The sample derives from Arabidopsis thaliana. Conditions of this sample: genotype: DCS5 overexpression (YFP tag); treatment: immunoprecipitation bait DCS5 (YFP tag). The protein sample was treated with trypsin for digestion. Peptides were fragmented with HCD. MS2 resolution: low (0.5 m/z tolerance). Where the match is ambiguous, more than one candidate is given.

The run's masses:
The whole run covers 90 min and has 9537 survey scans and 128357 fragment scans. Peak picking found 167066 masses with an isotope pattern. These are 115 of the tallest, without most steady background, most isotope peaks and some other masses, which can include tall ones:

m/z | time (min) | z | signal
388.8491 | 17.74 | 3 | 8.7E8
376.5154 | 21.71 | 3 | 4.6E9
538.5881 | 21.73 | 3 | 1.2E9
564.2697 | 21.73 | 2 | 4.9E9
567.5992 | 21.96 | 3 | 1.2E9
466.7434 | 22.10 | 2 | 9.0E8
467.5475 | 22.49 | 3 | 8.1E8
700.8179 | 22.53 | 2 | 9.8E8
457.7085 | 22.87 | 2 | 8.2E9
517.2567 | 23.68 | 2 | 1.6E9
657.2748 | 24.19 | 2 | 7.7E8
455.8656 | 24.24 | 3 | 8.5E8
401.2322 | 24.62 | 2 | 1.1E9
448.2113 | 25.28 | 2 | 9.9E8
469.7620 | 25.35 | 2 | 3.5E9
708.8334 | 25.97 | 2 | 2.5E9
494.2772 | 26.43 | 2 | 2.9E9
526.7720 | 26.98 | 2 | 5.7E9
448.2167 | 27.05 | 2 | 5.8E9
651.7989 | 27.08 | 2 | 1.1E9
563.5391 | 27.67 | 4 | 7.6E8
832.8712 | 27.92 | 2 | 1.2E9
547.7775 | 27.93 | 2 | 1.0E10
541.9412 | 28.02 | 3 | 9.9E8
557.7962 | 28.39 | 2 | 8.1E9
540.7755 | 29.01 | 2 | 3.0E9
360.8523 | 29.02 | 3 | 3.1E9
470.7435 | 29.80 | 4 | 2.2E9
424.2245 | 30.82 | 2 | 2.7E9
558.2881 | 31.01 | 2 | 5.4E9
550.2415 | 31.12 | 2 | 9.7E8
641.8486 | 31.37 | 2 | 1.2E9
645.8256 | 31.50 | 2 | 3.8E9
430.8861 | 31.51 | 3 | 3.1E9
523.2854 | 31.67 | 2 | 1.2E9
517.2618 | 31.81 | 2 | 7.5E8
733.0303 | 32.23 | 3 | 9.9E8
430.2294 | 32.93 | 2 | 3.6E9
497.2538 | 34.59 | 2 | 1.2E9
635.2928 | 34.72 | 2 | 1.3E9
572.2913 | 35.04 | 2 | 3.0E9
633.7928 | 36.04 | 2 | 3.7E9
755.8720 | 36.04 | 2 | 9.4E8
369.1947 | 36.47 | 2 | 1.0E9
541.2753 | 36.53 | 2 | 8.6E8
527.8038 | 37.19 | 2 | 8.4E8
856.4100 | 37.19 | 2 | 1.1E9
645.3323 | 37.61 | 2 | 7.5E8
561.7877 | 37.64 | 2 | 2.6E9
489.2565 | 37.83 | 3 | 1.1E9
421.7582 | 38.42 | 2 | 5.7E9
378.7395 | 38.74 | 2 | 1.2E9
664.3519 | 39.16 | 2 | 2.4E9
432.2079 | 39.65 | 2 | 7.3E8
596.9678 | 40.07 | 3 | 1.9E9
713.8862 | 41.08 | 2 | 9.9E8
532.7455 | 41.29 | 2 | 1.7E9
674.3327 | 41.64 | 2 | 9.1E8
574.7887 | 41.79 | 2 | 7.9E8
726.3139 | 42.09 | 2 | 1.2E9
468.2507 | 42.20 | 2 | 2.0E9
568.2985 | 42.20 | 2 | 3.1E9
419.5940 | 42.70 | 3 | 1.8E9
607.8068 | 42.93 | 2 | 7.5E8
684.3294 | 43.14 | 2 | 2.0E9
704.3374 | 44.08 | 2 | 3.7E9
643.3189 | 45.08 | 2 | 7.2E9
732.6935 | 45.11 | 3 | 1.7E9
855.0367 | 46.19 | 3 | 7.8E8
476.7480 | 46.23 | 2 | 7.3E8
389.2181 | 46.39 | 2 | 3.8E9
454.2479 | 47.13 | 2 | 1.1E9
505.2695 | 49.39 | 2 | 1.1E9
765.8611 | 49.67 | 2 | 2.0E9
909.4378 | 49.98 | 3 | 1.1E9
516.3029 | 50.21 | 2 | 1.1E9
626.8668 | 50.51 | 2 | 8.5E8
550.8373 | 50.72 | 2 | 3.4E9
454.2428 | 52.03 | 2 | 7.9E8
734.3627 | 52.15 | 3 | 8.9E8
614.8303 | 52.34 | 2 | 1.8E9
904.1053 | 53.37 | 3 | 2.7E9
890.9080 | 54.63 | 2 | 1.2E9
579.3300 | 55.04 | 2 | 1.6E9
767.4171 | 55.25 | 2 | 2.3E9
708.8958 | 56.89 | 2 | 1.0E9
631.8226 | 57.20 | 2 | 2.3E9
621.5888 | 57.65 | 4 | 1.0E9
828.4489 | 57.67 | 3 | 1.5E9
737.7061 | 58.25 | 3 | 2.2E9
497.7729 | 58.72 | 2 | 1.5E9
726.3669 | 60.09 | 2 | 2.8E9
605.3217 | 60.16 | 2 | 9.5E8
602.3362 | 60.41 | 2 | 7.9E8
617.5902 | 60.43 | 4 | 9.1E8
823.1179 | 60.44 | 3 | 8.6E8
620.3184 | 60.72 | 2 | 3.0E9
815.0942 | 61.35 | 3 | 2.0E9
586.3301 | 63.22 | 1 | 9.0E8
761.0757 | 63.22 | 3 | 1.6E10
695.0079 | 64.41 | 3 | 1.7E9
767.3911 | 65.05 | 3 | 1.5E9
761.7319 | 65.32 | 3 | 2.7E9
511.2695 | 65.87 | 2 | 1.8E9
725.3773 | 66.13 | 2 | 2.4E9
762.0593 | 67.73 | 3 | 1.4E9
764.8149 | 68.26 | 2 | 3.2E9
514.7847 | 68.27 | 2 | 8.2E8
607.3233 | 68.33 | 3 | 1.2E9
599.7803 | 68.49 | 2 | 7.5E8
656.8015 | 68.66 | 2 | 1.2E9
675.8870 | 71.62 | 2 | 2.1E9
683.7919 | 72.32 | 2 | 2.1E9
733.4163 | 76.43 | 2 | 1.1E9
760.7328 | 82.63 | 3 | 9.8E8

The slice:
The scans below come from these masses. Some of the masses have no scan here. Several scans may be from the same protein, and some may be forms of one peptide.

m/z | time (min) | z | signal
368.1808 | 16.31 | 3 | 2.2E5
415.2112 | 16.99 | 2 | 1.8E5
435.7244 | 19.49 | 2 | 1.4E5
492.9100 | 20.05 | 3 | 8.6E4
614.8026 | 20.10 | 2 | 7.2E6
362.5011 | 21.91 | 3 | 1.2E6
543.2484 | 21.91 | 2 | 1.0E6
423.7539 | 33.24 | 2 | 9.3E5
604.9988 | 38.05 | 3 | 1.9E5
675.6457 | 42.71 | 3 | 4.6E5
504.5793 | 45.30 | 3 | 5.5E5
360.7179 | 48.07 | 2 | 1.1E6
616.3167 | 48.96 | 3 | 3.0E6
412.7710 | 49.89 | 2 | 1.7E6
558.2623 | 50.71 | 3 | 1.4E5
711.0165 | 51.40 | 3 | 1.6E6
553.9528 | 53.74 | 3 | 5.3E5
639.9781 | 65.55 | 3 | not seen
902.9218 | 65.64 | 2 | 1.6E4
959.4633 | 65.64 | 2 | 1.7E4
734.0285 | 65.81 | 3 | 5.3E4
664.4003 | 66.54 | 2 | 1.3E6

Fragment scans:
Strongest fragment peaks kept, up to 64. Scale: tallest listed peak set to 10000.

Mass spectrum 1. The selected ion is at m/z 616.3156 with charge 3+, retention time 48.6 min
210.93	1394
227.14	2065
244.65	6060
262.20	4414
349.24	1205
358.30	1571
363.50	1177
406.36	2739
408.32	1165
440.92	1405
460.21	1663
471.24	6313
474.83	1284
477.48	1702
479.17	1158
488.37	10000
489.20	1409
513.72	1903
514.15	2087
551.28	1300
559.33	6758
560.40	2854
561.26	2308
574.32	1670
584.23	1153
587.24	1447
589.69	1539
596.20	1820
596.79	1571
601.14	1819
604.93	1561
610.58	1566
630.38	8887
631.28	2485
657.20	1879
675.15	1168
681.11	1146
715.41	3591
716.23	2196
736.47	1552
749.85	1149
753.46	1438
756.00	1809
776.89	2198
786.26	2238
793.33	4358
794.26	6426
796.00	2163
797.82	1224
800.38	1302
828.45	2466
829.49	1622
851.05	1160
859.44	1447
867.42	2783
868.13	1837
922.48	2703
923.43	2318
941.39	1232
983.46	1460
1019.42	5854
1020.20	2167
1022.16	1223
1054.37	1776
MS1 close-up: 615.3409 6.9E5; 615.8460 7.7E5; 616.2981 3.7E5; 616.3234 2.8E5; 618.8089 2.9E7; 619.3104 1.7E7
Best hit: IPEKVNFPEYAAPESR
Certainty: secure, 99%
Also possible: n/a
Fragment matches: 244.65 [y4++], 262.20 [y2], 471.24 [y4-NH3], 488.37 [y4], 489.20 [y4 isotope], 559.33 [y5], 560.40 [y5 isotope], 610.58 [p-H2O+++], 630.38 [y6], 631.28 [y6 isotope], 793.33 [y7], 867.42 [y15++], 922.48 [y8], 1019.42 [y9]

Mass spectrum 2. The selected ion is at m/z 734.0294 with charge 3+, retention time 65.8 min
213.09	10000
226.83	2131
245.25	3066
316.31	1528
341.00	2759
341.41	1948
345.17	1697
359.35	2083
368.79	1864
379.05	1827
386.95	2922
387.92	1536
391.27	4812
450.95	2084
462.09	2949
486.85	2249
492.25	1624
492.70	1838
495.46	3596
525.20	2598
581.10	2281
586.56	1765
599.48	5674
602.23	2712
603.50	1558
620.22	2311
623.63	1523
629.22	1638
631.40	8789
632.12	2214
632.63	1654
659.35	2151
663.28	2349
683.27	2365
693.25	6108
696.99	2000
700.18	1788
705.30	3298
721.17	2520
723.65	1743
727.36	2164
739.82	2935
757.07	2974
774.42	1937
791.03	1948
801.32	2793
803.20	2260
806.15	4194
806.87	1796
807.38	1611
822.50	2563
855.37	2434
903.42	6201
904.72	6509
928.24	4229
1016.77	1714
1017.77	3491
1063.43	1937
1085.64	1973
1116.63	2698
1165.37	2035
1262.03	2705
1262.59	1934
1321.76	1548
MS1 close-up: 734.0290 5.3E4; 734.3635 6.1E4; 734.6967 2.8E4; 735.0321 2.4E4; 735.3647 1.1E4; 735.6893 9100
Best hit: LVISGEPENPM[Oxidation]NPWGATPFK
Certainty: probable, 90%
Also possible: n/a
Fragment matches: 213.09 [b2], 391.27 [y3], 492.25 [y4], 599.48 [b6], 620.22 [y6], 631.40 [y11++], 791.03 [b14++], 801.32 [y14++], 806.15 [y7], 855.37 [b16++], 903.42 [y8], 1017.77 [y9]

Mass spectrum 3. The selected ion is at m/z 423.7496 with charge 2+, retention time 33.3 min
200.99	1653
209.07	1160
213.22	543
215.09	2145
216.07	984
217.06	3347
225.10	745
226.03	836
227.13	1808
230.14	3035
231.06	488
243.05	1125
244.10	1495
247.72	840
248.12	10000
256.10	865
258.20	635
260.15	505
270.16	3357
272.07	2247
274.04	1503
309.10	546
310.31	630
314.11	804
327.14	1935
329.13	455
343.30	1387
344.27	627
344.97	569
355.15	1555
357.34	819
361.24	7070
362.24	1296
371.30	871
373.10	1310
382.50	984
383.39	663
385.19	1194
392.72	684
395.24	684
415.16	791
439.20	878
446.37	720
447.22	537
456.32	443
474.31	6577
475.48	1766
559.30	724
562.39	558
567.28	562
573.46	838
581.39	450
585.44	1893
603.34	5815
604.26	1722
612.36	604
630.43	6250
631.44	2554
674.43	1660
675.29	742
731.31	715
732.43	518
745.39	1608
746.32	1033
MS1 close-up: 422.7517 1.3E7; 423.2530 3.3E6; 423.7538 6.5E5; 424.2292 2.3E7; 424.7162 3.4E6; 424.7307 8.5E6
Best hit: TDGVILTK
Certainty: secure, 99%
Also possible: n/a
Fragment matches: 217.06 [b2], 230.14 [y2-H2O], 248.12 [y2], 256.10 [b3-H2O], 274.04 [b3], 355.15 [b4-H2O], 361.24 [y3], 362.24 [y3 isotope], 373.10 [b4], 456.32 [y4-H2O], 474.31 [y4], 475.48 [y4 isotope], 573.46 [y5], 581.39 [b6-H2O], 612.36 [y6-H2O], 630.43 [y6], 631.44 [y6 isotope], 745.39 [y7]

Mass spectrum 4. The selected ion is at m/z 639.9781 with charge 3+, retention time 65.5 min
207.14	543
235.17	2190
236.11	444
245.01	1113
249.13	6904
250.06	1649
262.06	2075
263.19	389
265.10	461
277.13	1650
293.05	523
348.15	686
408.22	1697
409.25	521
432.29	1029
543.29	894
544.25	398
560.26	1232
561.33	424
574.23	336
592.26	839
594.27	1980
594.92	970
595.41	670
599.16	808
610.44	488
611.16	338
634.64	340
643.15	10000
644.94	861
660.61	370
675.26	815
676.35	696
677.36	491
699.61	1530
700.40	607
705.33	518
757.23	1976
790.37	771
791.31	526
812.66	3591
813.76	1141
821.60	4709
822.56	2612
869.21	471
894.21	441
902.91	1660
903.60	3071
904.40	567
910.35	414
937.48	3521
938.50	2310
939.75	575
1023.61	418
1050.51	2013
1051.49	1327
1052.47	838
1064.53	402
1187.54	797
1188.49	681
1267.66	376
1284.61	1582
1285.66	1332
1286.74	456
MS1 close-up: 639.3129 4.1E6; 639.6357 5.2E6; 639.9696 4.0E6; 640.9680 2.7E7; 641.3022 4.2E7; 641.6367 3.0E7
Best hit: LYEDLPHLFDDQGIDK
Certainty: secure, 99%
Also possible: n/a
Fragment matches: 245.01 [y2-NH3], 249.13 [a2], 262.06 [y2], 277.13 [b2], 432.29 [y4], 543.29 [y5-NH3], 544.25 [y5-NH3 isotope], 560.26 [y5], 561.33 [y5 isotope], 594.27 [y10++], 643.15 [y11++], 675.26 [y6], 699.61 [y12++], 757.23 [y13++], 790.37 [y7], 812.66 [y14-H2O++], 821.60 [y14++], 902.91 [y15++], 937.48 [y8], 938.50 [y8 isotope], 1050.51 [y9], 1051.49 [y9 isotope], 1187.54 [y10], 1188.49 [y10 isotope], 1284.61 [y11], 1285.66 [y11 isotope]

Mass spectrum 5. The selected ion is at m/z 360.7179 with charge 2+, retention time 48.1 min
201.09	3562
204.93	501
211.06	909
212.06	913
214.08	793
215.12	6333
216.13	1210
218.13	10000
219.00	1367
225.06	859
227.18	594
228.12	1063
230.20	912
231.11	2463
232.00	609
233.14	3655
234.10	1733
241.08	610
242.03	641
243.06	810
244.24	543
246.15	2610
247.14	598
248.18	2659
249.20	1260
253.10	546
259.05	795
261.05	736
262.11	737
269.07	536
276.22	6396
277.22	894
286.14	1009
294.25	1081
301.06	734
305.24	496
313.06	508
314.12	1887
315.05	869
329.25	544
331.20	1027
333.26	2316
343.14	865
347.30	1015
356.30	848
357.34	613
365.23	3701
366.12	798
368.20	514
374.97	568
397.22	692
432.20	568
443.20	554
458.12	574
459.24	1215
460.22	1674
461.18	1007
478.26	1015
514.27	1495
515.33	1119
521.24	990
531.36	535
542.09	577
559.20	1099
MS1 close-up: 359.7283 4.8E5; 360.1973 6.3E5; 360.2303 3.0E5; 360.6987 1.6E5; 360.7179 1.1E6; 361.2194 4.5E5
Best hit: no confident match

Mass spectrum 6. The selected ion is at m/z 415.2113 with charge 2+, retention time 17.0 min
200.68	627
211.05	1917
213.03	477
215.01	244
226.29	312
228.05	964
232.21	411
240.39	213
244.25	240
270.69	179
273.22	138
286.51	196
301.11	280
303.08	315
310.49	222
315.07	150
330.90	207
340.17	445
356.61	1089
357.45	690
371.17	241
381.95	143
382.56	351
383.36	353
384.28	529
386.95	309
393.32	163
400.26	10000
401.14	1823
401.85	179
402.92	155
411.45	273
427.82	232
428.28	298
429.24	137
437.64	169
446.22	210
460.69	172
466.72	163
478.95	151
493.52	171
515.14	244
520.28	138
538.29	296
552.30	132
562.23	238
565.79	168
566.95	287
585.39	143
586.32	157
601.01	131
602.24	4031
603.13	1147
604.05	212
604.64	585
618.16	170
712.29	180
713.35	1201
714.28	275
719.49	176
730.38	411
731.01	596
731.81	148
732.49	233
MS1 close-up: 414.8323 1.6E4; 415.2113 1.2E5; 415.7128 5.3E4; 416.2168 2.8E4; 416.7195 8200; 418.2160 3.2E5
Best hit: VQSDPAGR
Certainty: secure, 99%
Also possible: n/a
Fragment matches: 211.05 [b2-NH3], 228.05 [b2], 232.21 [y2], 303.08 [y3], 356.61 [y7-H2O++], 400.26 [y4], 401.14 [y4 isotope], 515.14 [y5], 602.24 [y6], 603.13 [y6 isotope], 713.35 [y7-NH3], 714.28 [y7-NH3 isotope], 730.38 [y7]

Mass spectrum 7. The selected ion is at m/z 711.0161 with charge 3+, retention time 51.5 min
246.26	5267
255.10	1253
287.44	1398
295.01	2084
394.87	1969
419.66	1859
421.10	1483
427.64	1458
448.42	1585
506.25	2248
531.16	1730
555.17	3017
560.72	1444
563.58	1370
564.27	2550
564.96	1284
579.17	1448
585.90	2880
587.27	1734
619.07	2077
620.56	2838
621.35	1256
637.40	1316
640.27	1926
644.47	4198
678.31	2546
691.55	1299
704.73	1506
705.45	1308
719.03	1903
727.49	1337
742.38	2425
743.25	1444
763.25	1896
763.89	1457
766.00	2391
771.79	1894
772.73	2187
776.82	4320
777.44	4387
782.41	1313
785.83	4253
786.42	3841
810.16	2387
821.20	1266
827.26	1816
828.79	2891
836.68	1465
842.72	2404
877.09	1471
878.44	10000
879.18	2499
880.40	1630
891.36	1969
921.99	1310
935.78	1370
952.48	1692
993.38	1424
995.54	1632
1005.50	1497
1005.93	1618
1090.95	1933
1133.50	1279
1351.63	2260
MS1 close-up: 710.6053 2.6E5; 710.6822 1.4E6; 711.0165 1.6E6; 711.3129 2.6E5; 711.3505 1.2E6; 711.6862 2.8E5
Best hit: SRETGLHTEDLEDSIAMVK
Certainty: secure, 99%
Also possible: n/a
Fragment matches: 246.26 [y2], 448.42 [y4], 506.25 [b9++], 531.16 [b5], 555.17 [b10-H2O++ or b10-NH3++], 560.72 [y10++], 585.90 [b16+++], 587.27 [y16+++], 620.56 [b11++], 644.47 [b6], 742.38 [b13++], 763.25 [y7 or b7-H2O], 776.82 [b14-H2O++], 785.83 [b14++], 842.72 [b15++], 993.38 [b18++ or b9-H2O], 1005.50 [y9]

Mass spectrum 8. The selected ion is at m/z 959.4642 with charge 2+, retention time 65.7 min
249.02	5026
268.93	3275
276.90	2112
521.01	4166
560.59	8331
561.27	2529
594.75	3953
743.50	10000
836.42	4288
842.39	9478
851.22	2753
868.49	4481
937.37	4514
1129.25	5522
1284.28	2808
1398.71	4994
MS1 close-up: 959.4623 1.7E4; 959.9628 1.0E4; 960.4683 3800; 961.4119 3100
Same neutral mass as scan 4, in a different charge state and at about the same time. Shared peaks include scan 4's b2, y8, y10++ and y11.
Best hit: LYEDLPHLFDDQGIDK
Certainty: secure, 99%
Also possible: n/a
Fragment matches: 249.02 [a2], 276.90 [b2], 521.01 [b4], 594.75 [y10++], 851.22 [b7-NH3], 868.49 [b7], 937.37 [y8], 1284.28 [y11]

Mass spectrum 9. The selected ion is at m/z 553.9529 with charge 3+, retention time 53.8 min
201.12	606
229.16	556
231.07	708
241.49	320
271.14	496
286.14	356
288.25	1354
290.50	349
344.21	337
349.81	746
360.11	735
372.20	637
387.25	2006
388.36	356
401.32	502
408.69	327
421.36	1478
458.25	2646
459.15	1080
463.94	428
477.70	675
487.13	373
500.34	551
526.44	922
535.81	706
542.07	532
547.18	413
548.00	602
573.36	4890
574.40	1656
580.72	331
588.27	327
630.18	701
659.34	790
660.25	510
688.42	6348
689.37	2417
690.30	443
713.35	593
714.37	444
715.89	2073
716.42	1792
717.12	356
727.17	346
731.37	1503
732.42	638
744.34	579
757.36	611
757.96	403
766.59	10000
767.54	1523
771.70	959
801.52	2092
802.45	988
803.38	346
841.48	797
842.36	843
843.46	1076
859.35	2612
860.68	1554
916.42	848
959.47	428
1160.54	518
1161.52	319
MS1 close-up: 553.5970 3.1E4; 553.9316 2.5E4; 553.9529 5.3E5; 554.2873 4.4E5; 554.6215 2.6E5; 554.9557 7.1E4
Best hit: GATNRPFDLDDAVIR
Certainty: secure, 99%
Also possible: n/a
Fragment matches: 271.14 [y2-NH3], 288.25 [y2], 344.21 [b4], 387.25 [y3], 388.36 [y3 isotope], 401.32 [y7++], 421.36 [b8-H2O++], 458.25 [y4], 459.15 [y4 isotope], 500.34 [b5], 573.36 [y5], 574.40 [y5 isotope], 580.72 [y10++], 688.42 [y6], 689.37 [y6 isotope], 715.89 [y12++], 744.34 [b7], 766.59 [y13++], 801.52 [y7], 802.45 [y7 isotope], 842.36 [b8-NH3], 859.35 [b8], 916.42 [y8], 1160.54 [y10], 1161.52 [y10 isotope]

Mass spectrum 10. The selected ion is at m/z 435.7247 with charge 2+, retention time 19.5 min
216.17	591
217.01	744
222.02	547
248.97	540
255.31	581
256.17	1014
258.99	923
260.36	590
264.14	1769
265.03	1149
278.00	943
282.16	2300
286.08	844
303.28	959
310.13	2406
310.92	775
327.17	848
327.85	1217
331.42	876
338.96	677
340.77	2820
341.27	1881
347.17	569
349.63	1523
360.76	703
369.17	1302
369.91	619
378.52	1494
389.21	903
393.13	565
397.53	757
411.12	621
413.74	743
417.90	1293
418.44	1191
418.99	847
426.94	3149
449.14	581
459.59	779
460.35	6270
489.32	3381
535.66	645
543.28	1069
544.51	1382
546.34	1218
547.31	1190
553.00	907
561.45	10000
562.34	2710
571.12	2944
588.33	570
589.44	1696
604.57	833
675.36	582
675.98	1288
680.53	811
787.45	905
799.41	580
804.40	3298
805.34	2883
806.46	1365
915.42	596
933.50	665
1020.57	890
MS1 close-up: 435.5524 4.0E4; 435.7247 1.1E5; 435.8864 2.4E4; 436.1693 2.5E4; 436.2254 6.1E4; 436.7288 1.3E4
Best hit: no peptide assigned

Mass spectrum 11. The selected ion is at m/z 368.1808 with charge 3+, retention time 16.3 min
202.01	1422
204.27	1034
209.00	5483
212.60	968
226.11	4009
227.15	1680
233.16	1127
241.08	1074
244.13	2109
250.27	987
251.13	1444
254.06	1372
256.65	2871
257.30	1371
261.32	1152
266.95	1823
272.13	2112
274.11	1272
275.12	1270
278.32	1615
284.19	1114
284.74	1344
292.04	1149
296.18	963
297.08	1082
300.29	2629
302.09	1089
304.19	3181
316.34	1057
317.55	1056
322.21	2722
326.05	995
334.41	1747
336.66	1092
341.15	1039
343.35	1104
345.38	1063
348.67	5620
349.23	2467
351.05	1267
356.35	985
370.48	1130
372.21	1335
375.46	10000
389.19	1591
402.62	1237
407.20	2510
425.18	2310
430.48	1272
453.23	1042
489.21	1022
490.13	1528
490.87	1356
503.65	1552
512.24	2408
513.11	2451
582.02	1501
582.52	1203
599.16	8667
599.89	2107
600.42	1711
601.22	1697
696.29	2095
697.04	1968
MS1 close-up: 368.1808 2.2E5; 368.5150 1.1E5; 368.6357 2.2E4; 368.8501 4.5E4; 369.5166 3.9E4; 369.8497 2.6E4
Best hit: DKYPSHAER
Certainty: secure, 99%
Also possible: n/a
Fragment matches: 204.27 [b3++], 226.11 [b2-H2O], 244.13 [b2], 256.65 [y4++], 296.18 [b5++], 300.29 [y5++], 304.19 [y2], 348.67 [y6++], 389.19 [b3-H2O], 407.20 [b3], 512.24 [y4], 599.16 [y5], 696.29 [y6]

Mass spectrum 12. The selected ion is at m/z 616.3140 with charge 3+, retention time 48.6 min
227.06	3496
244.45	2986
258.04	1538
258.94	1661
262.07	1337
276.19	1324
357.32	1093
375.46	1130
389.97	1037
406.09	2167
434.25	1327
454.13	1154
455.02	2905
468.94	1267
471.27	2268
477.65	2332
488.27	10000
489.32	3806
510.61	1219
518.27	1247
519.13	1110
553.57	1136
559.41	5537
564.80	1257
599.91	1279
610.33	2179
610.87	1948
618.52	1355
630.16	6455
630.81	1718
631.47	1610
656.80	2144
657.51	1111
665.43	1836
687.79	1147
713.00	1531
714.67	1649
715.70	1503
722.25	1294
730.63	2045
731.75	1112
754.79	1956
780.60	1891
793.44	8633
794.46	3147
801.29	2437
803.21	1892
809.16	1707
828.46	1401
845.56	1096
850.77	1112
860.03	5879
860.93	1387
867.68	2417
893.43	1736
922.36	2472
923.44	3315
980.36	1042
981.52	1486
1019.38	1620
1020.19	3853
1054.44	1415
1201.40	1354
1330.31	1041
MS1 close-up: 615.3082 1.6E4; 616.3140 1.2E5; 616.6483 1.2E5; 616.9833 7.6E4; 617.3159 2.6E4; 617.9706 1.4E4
Same precursor as scan 1 and at about the same time. Recurring here: scan 1's y2, y4, y5, y6, y7, y8, y9 and y15++.
Best hit: IPEKVNFPEYAAPESR
Certainty: secure, 99%
Also possible: n/a
Fragment matches: 262.07 [y2], 471.27 [y4-NH3], 488.27 [y4], 489.32 [y4 isotope], 510.61 [y9++], 559.41 [y5], 630.16 [y6], 754.79 [y13++], 793.44 [y7], 794.46 [y7 isotope], 828.46 [b7], 867.68 [y15++], 922.36 [y8], 1019.38 [y9], 1054.44 [b9]

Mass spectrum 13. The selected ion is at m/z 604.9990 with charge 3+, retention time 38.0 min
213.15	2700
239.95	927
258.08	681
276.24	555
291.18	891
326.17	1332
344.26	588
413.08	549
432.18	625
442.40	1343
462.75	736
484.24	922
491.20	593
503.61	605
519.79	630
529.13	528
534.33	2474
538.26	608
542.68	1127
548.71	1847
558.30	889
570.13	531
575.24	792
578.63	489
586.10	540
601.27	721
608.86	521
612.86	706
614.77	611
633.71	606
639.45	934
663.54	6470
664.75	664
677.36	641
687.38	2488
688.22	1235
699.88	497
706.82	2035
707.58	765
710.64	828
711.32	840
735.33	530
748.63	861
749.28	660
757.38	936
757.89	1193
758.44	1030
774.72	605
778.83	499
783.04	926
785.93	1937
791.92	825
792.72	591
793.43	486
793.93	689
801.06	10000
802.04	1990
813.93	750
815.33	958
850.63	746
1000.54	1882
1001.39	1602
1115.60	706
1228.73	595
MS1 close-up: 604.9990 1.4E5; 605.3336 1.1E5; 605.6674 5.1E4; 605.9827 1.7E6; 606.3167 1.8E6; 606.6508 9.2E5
Best hit: LVSTSPIDGQKPGTSGLR
Certainty: secure, 99%
Also possible: n/a
Fragment matches: 213.15 [b2], 344.26 [y7++], 432.18 [y4], 534.33 [y16+++], 558.30 [y11++], 614.77 [y12++], 663.54 [y13++], 687.38 [y7], 688.22 [y7 isotope], 706.82 [y14++], 748.63 [y15-H2O++], 757.89 [y15++], 791.92 [y16-H2O++], 801.06 [y16++], 815.33 [y8], 850.63 [y17++], 1000.54 [y10], 1115.60 [y11], 1228.73 [y12]

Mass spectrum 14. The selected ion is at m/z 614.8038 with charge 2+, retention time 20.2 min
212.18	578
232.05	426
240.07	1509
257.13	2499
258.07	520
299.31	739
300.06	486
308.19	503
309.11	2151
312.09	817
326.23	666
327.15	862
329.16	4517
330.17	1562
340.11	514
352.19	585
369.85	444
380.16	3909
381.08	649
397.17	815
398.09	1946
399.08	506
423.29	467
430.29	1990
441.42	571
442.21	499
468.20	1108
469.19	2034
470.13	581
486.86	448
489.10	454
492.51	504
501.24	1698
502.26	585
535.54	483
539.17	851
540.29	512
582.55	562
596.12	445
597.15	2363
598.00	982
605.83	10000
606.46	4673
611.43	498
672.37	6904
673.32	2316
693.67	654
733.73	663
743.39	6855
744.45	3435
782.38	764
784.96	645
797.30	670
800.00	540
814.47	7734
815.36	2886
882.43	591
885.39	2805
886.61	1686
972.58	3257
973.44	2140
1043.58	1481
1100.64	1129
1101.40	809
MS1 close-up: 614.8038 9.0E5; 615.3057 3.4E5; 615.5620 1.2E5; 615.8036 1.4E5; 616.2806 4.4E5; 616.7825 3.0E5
Best hit: QGASAAAGNATPGR
Certainty: secure, 99%
Also possible: n/a
Fragment matches: 232.05 [y2], 240.07 [b3-NH3], 257.13 [b3], 312.09 [y3-NH3], 326.23 [b4-H2O], 327.15 [b4-NH3], 329.16 [y3], 397.17 [b5-H2O], 398.09 [b5-NH3], 399.08 [b5-NH3 isotope], 430.29 [y4], 468.20 [b6-H2O], 469.19 [b6-NH3], 470.13 [b6-NH3 isotope], 486.86 [y11++], 501.24 [y5], 502.26 [y5 isotope], 605.83 [p-H2O++], 672.37 [y7], 673.32 [y7 isotope], 743.39 [y8], 744.45 [y8 isotope], 782.38 [b10-NH3], 814.47 [y9], 815.36 [y9 isotope], 882.43 [b11-H2O], 885.39 [y10], 972.58 [y11], 973.44 [y11 isotope], 1043.58 [y12], 1100.64 [y13]

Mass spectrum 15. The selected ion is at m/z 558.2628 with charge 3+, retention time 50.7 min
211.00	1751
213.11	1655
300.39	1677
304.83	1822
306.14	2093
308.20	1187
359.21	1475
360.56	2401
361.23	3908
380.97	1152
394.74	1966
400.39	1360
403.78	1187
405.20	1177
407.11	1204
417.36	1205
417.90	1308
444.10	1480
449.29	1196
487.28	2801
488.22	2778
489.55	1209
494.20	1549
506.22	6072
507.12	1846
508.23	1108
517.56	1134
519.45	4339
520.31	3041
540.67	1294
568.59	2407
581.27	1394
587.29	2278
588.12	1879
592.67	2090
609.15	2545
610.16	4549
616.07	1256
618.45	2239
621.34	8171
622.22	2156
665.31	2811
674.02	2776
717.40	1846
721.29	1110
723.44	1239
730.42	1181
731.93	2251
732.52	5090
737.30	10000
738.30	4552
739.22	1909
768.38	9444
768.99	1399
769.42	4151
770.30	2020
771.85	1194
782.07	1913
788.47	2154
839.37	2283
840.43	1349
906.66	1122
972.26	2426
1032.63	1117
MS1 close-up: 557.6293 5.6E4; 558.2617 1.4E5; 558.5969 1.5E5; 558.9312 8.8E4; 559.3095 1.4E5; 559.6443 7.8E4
Best hit: DQHLDQPAFDTVMR
Certainty: secure, 99%
Also possible: n/a
Fragment matches: 306.14 [y2], 405.20 [y3], 417.90 [b7++], 494.20 [b4], 506.22 [y4], 507.12 [y4 isotope], 581.27 [a5 or y10-H2O++], 609.15 [b5], 621.34 [y5], 622.22 [y5 isotope], 737.30 [b6], 738.30 [b6 isotope], 768.38 [y6], 839.37 [y7], 840.43 [y7 isotope]

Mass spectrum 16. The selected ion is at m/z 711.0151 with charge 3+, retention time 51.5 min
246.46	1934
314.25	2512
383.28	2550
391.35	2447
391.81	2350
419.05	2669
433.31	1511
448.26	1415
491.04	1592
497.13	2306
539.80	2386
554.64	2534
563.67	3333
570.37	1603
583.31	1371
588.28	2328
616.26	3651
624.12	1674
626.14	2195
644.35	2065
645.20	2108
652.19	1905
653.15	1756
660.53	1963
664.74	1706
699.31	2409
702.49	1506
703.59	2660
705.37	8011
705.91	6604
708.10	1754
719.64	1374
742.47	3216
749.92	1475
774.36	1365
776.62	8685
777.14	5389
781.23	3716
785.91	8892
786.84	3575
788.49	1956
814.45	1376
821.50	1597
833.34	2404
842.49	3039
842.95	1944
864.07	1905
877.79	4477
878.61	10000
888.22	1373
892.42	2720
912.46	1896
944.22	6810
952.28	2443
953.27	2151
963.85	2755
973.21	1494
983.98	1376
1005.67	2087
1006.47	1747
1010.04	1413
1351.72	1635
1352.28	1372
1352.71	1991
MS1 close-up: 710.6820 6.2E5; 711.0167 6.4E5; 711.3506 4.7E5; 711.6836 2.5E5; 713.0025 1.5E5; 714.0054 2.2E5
The same precursor as scan 7 and at about the same time. Recurring here: that scan's b6, b13++, b14++, b15++, y4 and y9.
Best hit: SRETGLHTEDLEDSIAMVK
Certainty: secure, 98%
Also possible: n/a
Fragment matches: 391.35 [b7++], 448.26 [y4], 563.67 [b10++], 644.35 [b6], 705.37 [p-H2O+++], 742.47 [b13++], 777.14 [b14-H2O++], 781.23 [b7], 785.91 [b14++], 842.49 [b15++], 877.79 [b16++], 892.42 [y8], 983.98 [b18-H2O++], 1005.67 [y9]

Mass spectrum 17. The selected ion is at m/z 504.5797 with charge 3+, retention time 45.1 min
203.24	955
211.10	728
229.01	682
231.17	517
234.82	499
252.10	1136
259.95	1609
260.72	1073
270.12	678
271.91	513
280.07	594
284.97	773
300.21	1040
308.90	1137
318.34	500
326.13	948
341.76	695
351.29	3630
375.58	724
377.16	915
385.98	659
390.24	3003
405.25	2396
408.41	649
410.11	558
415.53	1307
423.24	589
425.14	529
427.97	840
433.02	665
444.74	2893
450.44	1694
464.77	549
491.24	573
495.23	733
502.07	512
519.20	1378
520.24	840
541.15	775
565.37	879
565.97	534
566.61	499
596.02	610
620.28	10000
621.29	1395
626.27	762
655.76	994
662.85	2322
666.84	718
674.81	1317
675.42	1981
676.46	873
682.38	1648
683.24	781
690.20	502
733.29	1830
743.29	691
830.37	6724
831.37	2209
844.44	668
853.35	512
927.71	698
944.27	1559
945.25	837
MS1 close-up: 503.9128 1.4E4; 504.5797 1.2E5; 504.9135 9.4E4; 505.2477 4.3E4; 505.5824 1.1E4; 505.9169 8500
Best hit: YPGIHNPLDDTNR
Certainty: secure, 99%
Also possible: n/a
Fragment matches: 300.21 [b3-H2O], 341.76 [b6++], 390.24 [y3 or b7++], 415.53 [y7++], 450.44 [y12+++], 541.15 [y9++], 620.28 [y5], 621.29 [y5 isotope], 626.27 [y11++], 674.81 [y12++], 682.38 [b6], 683.24 [b6 isotope], 733.29 [y6], 830.37 [y7], 831.37 [y7 isotope], 944.27 [y8], 945.25 [y8 isotope]

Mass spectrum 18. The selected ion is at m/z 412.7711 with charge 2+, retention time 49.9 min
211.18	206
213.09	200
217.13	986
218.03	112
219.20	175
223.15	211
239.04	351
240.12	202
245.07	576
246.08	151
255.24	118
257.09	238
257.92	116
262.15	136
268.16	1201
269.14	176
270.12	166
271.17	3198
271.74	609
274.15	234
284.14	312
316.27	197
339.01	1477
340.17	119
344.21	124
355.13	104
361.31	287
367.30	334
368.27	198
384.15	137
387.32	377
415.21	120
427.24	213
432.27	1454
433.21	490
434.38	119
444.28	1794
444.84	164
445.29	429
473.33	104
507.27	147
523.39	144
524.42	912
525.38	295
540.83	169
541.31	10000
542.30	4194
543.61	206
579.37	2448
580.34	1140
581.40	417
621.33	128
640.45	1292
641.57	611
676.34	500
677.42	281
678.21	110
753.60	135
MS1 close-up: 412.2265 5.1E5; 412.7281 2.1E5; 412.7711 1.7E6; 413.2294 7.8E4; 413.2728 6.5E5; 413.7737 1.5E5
Best hit: ALVPGLVR
Certainty: secure, 99%
Also possible: n/a
Fragment matches: 257.09 [y2-NH3], 271.17 [y5++], 274.15 [y2], 284.14 [b3], 387.32 [y3], 427.24 [y4-NH3], 444.28 [y4], 541.31 [y5], 542.30 [y5 isotope], 640.45 [y6], 641.57 [y6 isotope]

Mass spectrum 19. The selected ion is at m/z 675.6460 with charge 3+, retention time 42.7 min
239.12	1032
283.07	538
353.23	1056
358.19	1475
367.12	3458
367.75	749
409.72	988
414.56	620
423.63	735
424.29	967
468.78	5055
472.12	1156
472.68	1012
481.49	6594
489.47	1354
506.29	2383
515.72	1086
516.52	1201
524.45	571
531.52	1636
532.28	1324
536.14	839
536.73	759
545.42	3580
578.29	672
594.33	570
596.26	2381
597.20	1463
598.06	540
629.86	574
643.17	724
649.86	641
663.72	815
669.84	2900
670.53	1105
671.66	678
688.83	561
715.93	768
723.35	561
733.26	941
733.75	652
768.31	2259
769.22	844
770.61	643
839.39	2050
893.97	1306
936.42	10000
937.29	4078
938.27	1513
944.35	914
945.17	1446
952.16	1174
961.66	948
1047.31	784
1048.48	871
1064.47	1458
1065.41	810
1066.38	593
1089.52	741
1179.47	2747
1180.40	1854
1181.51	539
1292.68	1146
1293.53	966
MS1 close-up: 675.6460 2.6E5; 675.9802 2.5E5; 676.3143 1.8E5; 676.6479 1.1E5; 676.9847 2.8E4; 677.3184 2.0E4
Relative to scan 15, the neutral mass is about 352.15 Da heavier. The peaks in common include that scan's y4, y6 and y7. Moved by the same mass: scan 15's b6 to 1089.52 (b9 here).
Best hit: HTNDQHLDQPAFDTVMR
Certainty: secure, 99%
Also possible: n/a
Fragment matches: 239.12 [b2], 353.23 [b3], 367.12 [b6++], 423.63 [b7++], 468.78 [y8++], 472.12 [b8-H2O++], 481.49 [b8++], 506.29 [y4], 545.42 [b9++], 578.29 [b5-H2O], 596.26 [b5], 669.84 [p-H2O+++], 733.26 [b6], 768.31 [y6], 769.22 [y6 isotope], 839.39 [y7], 893.97 [y15++], 936.42 [y8], 937.29 [y8 isotope], 944.35 [y16++ or b8-NH3], 1064.47 [y9], 1065.41 [y9 isotope], 1089.52 [b9], 1179.47 [y10], 1180.40 [y10 isotope], 1292.68 [y11], 1293.53 [y11 isotope]

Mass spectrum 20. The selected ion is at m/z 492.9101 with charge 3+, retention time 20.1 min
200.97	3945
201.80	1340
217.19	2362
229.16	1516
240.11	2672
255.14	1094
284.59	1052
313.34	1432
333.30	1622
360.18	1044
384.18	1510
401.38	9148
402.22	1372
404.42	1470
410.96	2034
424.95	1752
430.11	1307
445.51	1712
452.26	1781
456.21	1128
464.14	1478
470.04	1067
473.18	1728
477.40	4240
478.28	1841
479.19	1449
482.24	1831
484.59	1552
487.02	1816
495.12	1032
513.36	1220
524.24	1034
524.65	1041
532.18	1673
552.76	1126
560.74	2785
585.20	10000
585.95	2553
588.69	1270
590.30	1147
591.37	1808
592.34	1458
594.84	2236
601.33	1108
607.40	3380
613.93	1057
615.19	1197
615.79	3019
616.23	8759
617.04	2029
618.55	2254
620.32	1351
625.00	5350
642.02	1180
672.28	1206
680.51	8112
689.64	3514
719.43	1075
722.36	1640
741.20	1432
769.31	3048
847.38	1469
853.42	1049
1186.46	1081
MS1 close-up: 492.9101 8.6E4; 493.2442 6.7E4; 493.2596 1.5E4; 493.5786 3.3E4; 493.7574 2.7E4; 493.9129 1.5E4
Best hit: VEQGTDKEIGSGEK
Certainty: secure, 99%
Also possible: n/a
Fragment matches: 200.97 [a2], 229.16 [b2], 333.30 [y3], 360.18 [y7++], 477.40 [y5], 478.28 [y5 isotope], 482.24 [y9++], 487.02 [p-H2O+++], 532.18 [y10++], 560.74 [y11++], 590.30 [y6], 601.33 [b12++], 625.00 [y12++], 680.51 [y13-H2O++], 689.64 [y13++], 719.43 [y7], 847.38 [y8]

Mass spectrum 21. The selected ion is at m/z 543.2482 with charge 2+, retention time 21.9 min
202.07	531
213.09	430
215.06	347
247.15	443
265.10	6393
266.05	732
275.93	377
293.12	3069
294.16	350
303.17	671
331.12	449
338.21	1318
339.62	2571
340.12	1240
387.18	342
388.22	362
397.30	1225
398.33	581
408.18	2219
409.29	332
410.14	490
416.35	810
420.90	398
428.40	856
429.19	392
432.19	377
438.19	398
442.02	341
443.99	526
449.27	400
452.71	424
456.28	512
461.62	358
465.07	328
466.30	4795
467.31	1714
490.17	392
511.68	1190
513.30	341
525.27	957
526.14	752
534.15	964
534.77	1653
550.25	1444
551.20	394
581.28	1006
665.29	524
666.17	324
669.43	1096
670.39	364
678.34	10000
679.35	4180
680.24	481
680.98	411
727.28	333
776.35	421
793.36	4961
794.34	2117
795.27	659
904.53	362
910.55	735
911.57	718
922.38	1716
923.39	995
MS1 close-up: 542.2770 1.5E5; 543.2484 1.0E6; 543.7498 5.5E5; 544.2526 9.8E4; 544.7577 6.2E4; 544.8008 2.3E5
Best hit: YEDPDYRK
Certainty: secure, 99%
Also possible: n/a
Fragment matches: 265.10 [a2], 293.12 [b2], 303.17 [y2], 339.62 [y5++], 397.30 [y6++], 408.18 [b3], 409.29 [b3 isotope], 449.27 [y3-NH3], 466.30 [y3], 467.31 [y3 isotope], 534.15 [p-H2O++], 581.28 [y4], 678.34 [y5], 679.35 [y5 isotope], 776.35 [y6-NH3], 793.36 [y6], 794.34 [y6 isotope], 922.38 [y7], 923.39 [y7 isotope]

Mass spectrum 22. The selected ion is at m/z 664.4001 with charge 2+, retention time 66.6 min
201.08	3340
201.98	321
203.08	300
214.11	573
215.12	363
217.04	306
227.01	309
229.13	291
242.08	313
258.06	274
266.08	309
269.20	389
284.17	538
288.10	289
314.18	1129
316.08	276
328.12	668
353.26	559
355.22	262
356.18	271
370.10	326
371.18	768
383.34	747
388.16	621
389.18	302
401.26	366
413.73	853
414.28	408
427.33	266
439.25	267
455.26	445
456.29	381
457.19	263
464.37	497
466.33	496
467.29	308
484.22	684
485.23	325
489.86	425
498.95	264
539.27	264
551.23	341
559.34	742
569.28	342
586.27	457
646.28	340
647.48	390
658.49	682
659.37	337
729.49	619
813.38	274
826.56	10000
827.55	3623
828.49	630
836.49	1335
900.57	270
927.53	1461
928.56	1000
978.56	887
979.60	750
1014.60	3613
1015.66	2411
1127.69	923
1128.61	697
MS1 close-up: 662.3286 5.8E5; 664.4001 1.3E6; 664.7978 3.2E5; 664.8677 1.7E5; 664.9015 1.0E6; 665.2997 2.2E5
Best hit: SLLSTPAVSAIIR
Certainty: secure, 99%
Also possible: n/a
Fragment matches: 201.08 [b2], 314.18 [b3], 413.73 [y8++], 484.22 [b5-H2O], 559.34 [y5], 658.49 [y6], 659.37 [y6 isotope], 729.49 [y7], 826.56 [y8], 827.55 [y8 isotope], 927.53 [y9 or b10], 1014.60 [y10], 1015.66 [y10 isotope], 1127.69 [y11], 1128.61 [y11 isotope]

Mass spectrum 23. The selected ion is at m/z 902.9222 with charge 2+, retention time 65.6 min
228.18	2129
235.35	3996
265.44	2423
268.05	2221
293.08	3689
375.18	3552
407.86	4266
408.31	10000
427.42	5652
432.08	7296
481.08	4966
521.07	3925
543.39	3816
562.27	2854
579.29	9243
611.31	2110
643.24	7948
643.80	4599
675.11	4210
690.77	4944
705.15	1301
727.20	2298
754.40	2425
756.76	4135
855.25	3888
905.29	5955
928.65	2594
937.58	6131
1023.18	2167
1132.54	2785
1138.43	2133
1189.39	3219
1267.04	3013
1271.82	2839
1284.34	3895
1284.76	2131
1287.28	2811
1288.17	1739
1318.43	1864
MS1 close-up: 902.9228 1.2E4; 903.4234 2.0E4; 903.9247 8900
Relative to scan 4, this peptide measures about 113.08 Da lighter. Recurring here: that scan's y4, y6, y8, y11, y11++ and y13++.
Best hit: YEDLPHLFDDQGIDK
Certainty: secure, 99%
Also possible: n/a
Fragment matches: 293.08 [b2], 375.18 [y3], 407.86 [b3], 432.08 [y4], 521.07 [b4], 643.24 [y11++], 675.11 [y6], 727.20 [a6], 756.76 [y13++], 937.58 [y8], 1284.34 [y11]

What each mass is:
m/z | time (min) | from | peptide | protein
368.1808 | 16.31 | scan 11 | DKYPSHAER | Uncharacterized protein (A0A384KCV6)
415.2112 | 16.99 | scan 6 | VQSDPAGR | ARID3 (or a close relative)
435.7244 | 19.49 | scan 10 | unlabelled | -
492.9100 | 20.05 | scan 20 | VEQGTDKEIGSGEK | ARID3
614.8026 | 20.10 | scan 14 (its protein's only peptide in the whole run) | QGASAAAGNATPGR | SEC10a (rests on one peptide)
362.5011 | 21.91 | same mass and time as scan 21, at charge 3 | YEDPDYRK | Uncharacterized protein (A0A384KCV6)
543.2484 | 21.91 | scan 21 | YEDPDYRK | Uncharacterized protein (A0A384KCV6)
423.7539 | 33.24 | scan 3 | TDGVILTK | P-loop containing nucleoside triphosphate hydrolases superfamily protein (F4JCC9)
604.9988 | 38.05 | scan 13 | LVSTSPIDGQKPGTSGLR | At1g70730
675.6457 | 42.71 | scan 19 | HTNDQHLDQPAFDTVMR | GDI2
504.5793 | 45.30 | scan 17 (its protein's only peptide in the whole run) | YPGIHNPLDDTNR | hypothetical protein (A0A7G2EPN5) (rests on one peptide)
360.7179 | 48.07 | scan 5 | unlabelled | -
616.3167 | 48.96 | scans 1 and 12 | IPEKVNFPEYAAPESR | ETFQO
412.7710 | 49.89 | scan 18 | ALVPGLVR | ARID3
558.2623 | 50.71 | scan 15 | DQHLDQPAFDTVMR | GDI2
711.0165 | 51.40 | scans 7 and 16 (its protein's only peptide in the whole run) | SRETGLHTEDLEDSIAMVK | MEF2BNB-like protein (O80964) (rests on one peptide)
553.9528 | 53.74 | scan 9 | GATNRPFDLDDAVIR | P-loop containing nucleoside triphosphate hydrolases superfamily protein (F4JCC9)
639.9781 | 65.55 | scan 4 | LYEDLPHLFDDQGIDK | hypothetical protein (A0A654G2X2)
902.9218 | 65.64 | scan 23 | YEDLPHLFDDQGIDK | hypothetical protein (A0A654G2X2)
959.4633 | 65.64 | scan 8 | LYEDLPHLFDDQGIDK | hypothetical protein (A0A654G2X2)
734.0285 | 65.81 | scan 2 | LVISGEPENPM[Oxidation]NPWGATPFK | ARID3
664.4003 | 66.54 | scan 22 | SLLSTPAVSAIIR | At1g70730

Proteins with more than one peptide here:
- Scans 2, 6, 18 and 20: 4 peptides of AT-rich interactive domain-containing protein 3 (ARID3, Q940Y3). These scans cover residues 22-35, 713-720 and 725-752 of its 786 residues. 1 of the peptides could also come from a close relative.
- Scans 3 and 9: 2 peptides of P-loop containing nucleoside triphosphate hydrolases superfamily protein (At3g19740, F4JCC9). These scans cover residues 614-621 and 849-863 of its 993 residues.
- Scans 4, 8 and 23: 2 peptides of hypothetical protein (At5g20140, A0A654G2X2). These scans cover residues 68-83 of its 378 residues.
- Scans 11 and 21: 2 peptides of Uncharacterized protein (At3g46630, A0A384KCV6). These scans cover residues 79-86 and 188-196 of its 207 residues.
- Scans 13 and 22: 2 peptides of Probable phosphoglucomutase, cytoplasmic 2 (At1g70730, Q9SGC1). These scans cover residues 8-25 and 93-105 of its 585 residues.
- Scans 15 and 19: 2 peptides of Guanosine nucleotide diphosphate dissociation inhibitor 2 (GDI2, O24653). These scans cover residues 191-207 of its 444 residues.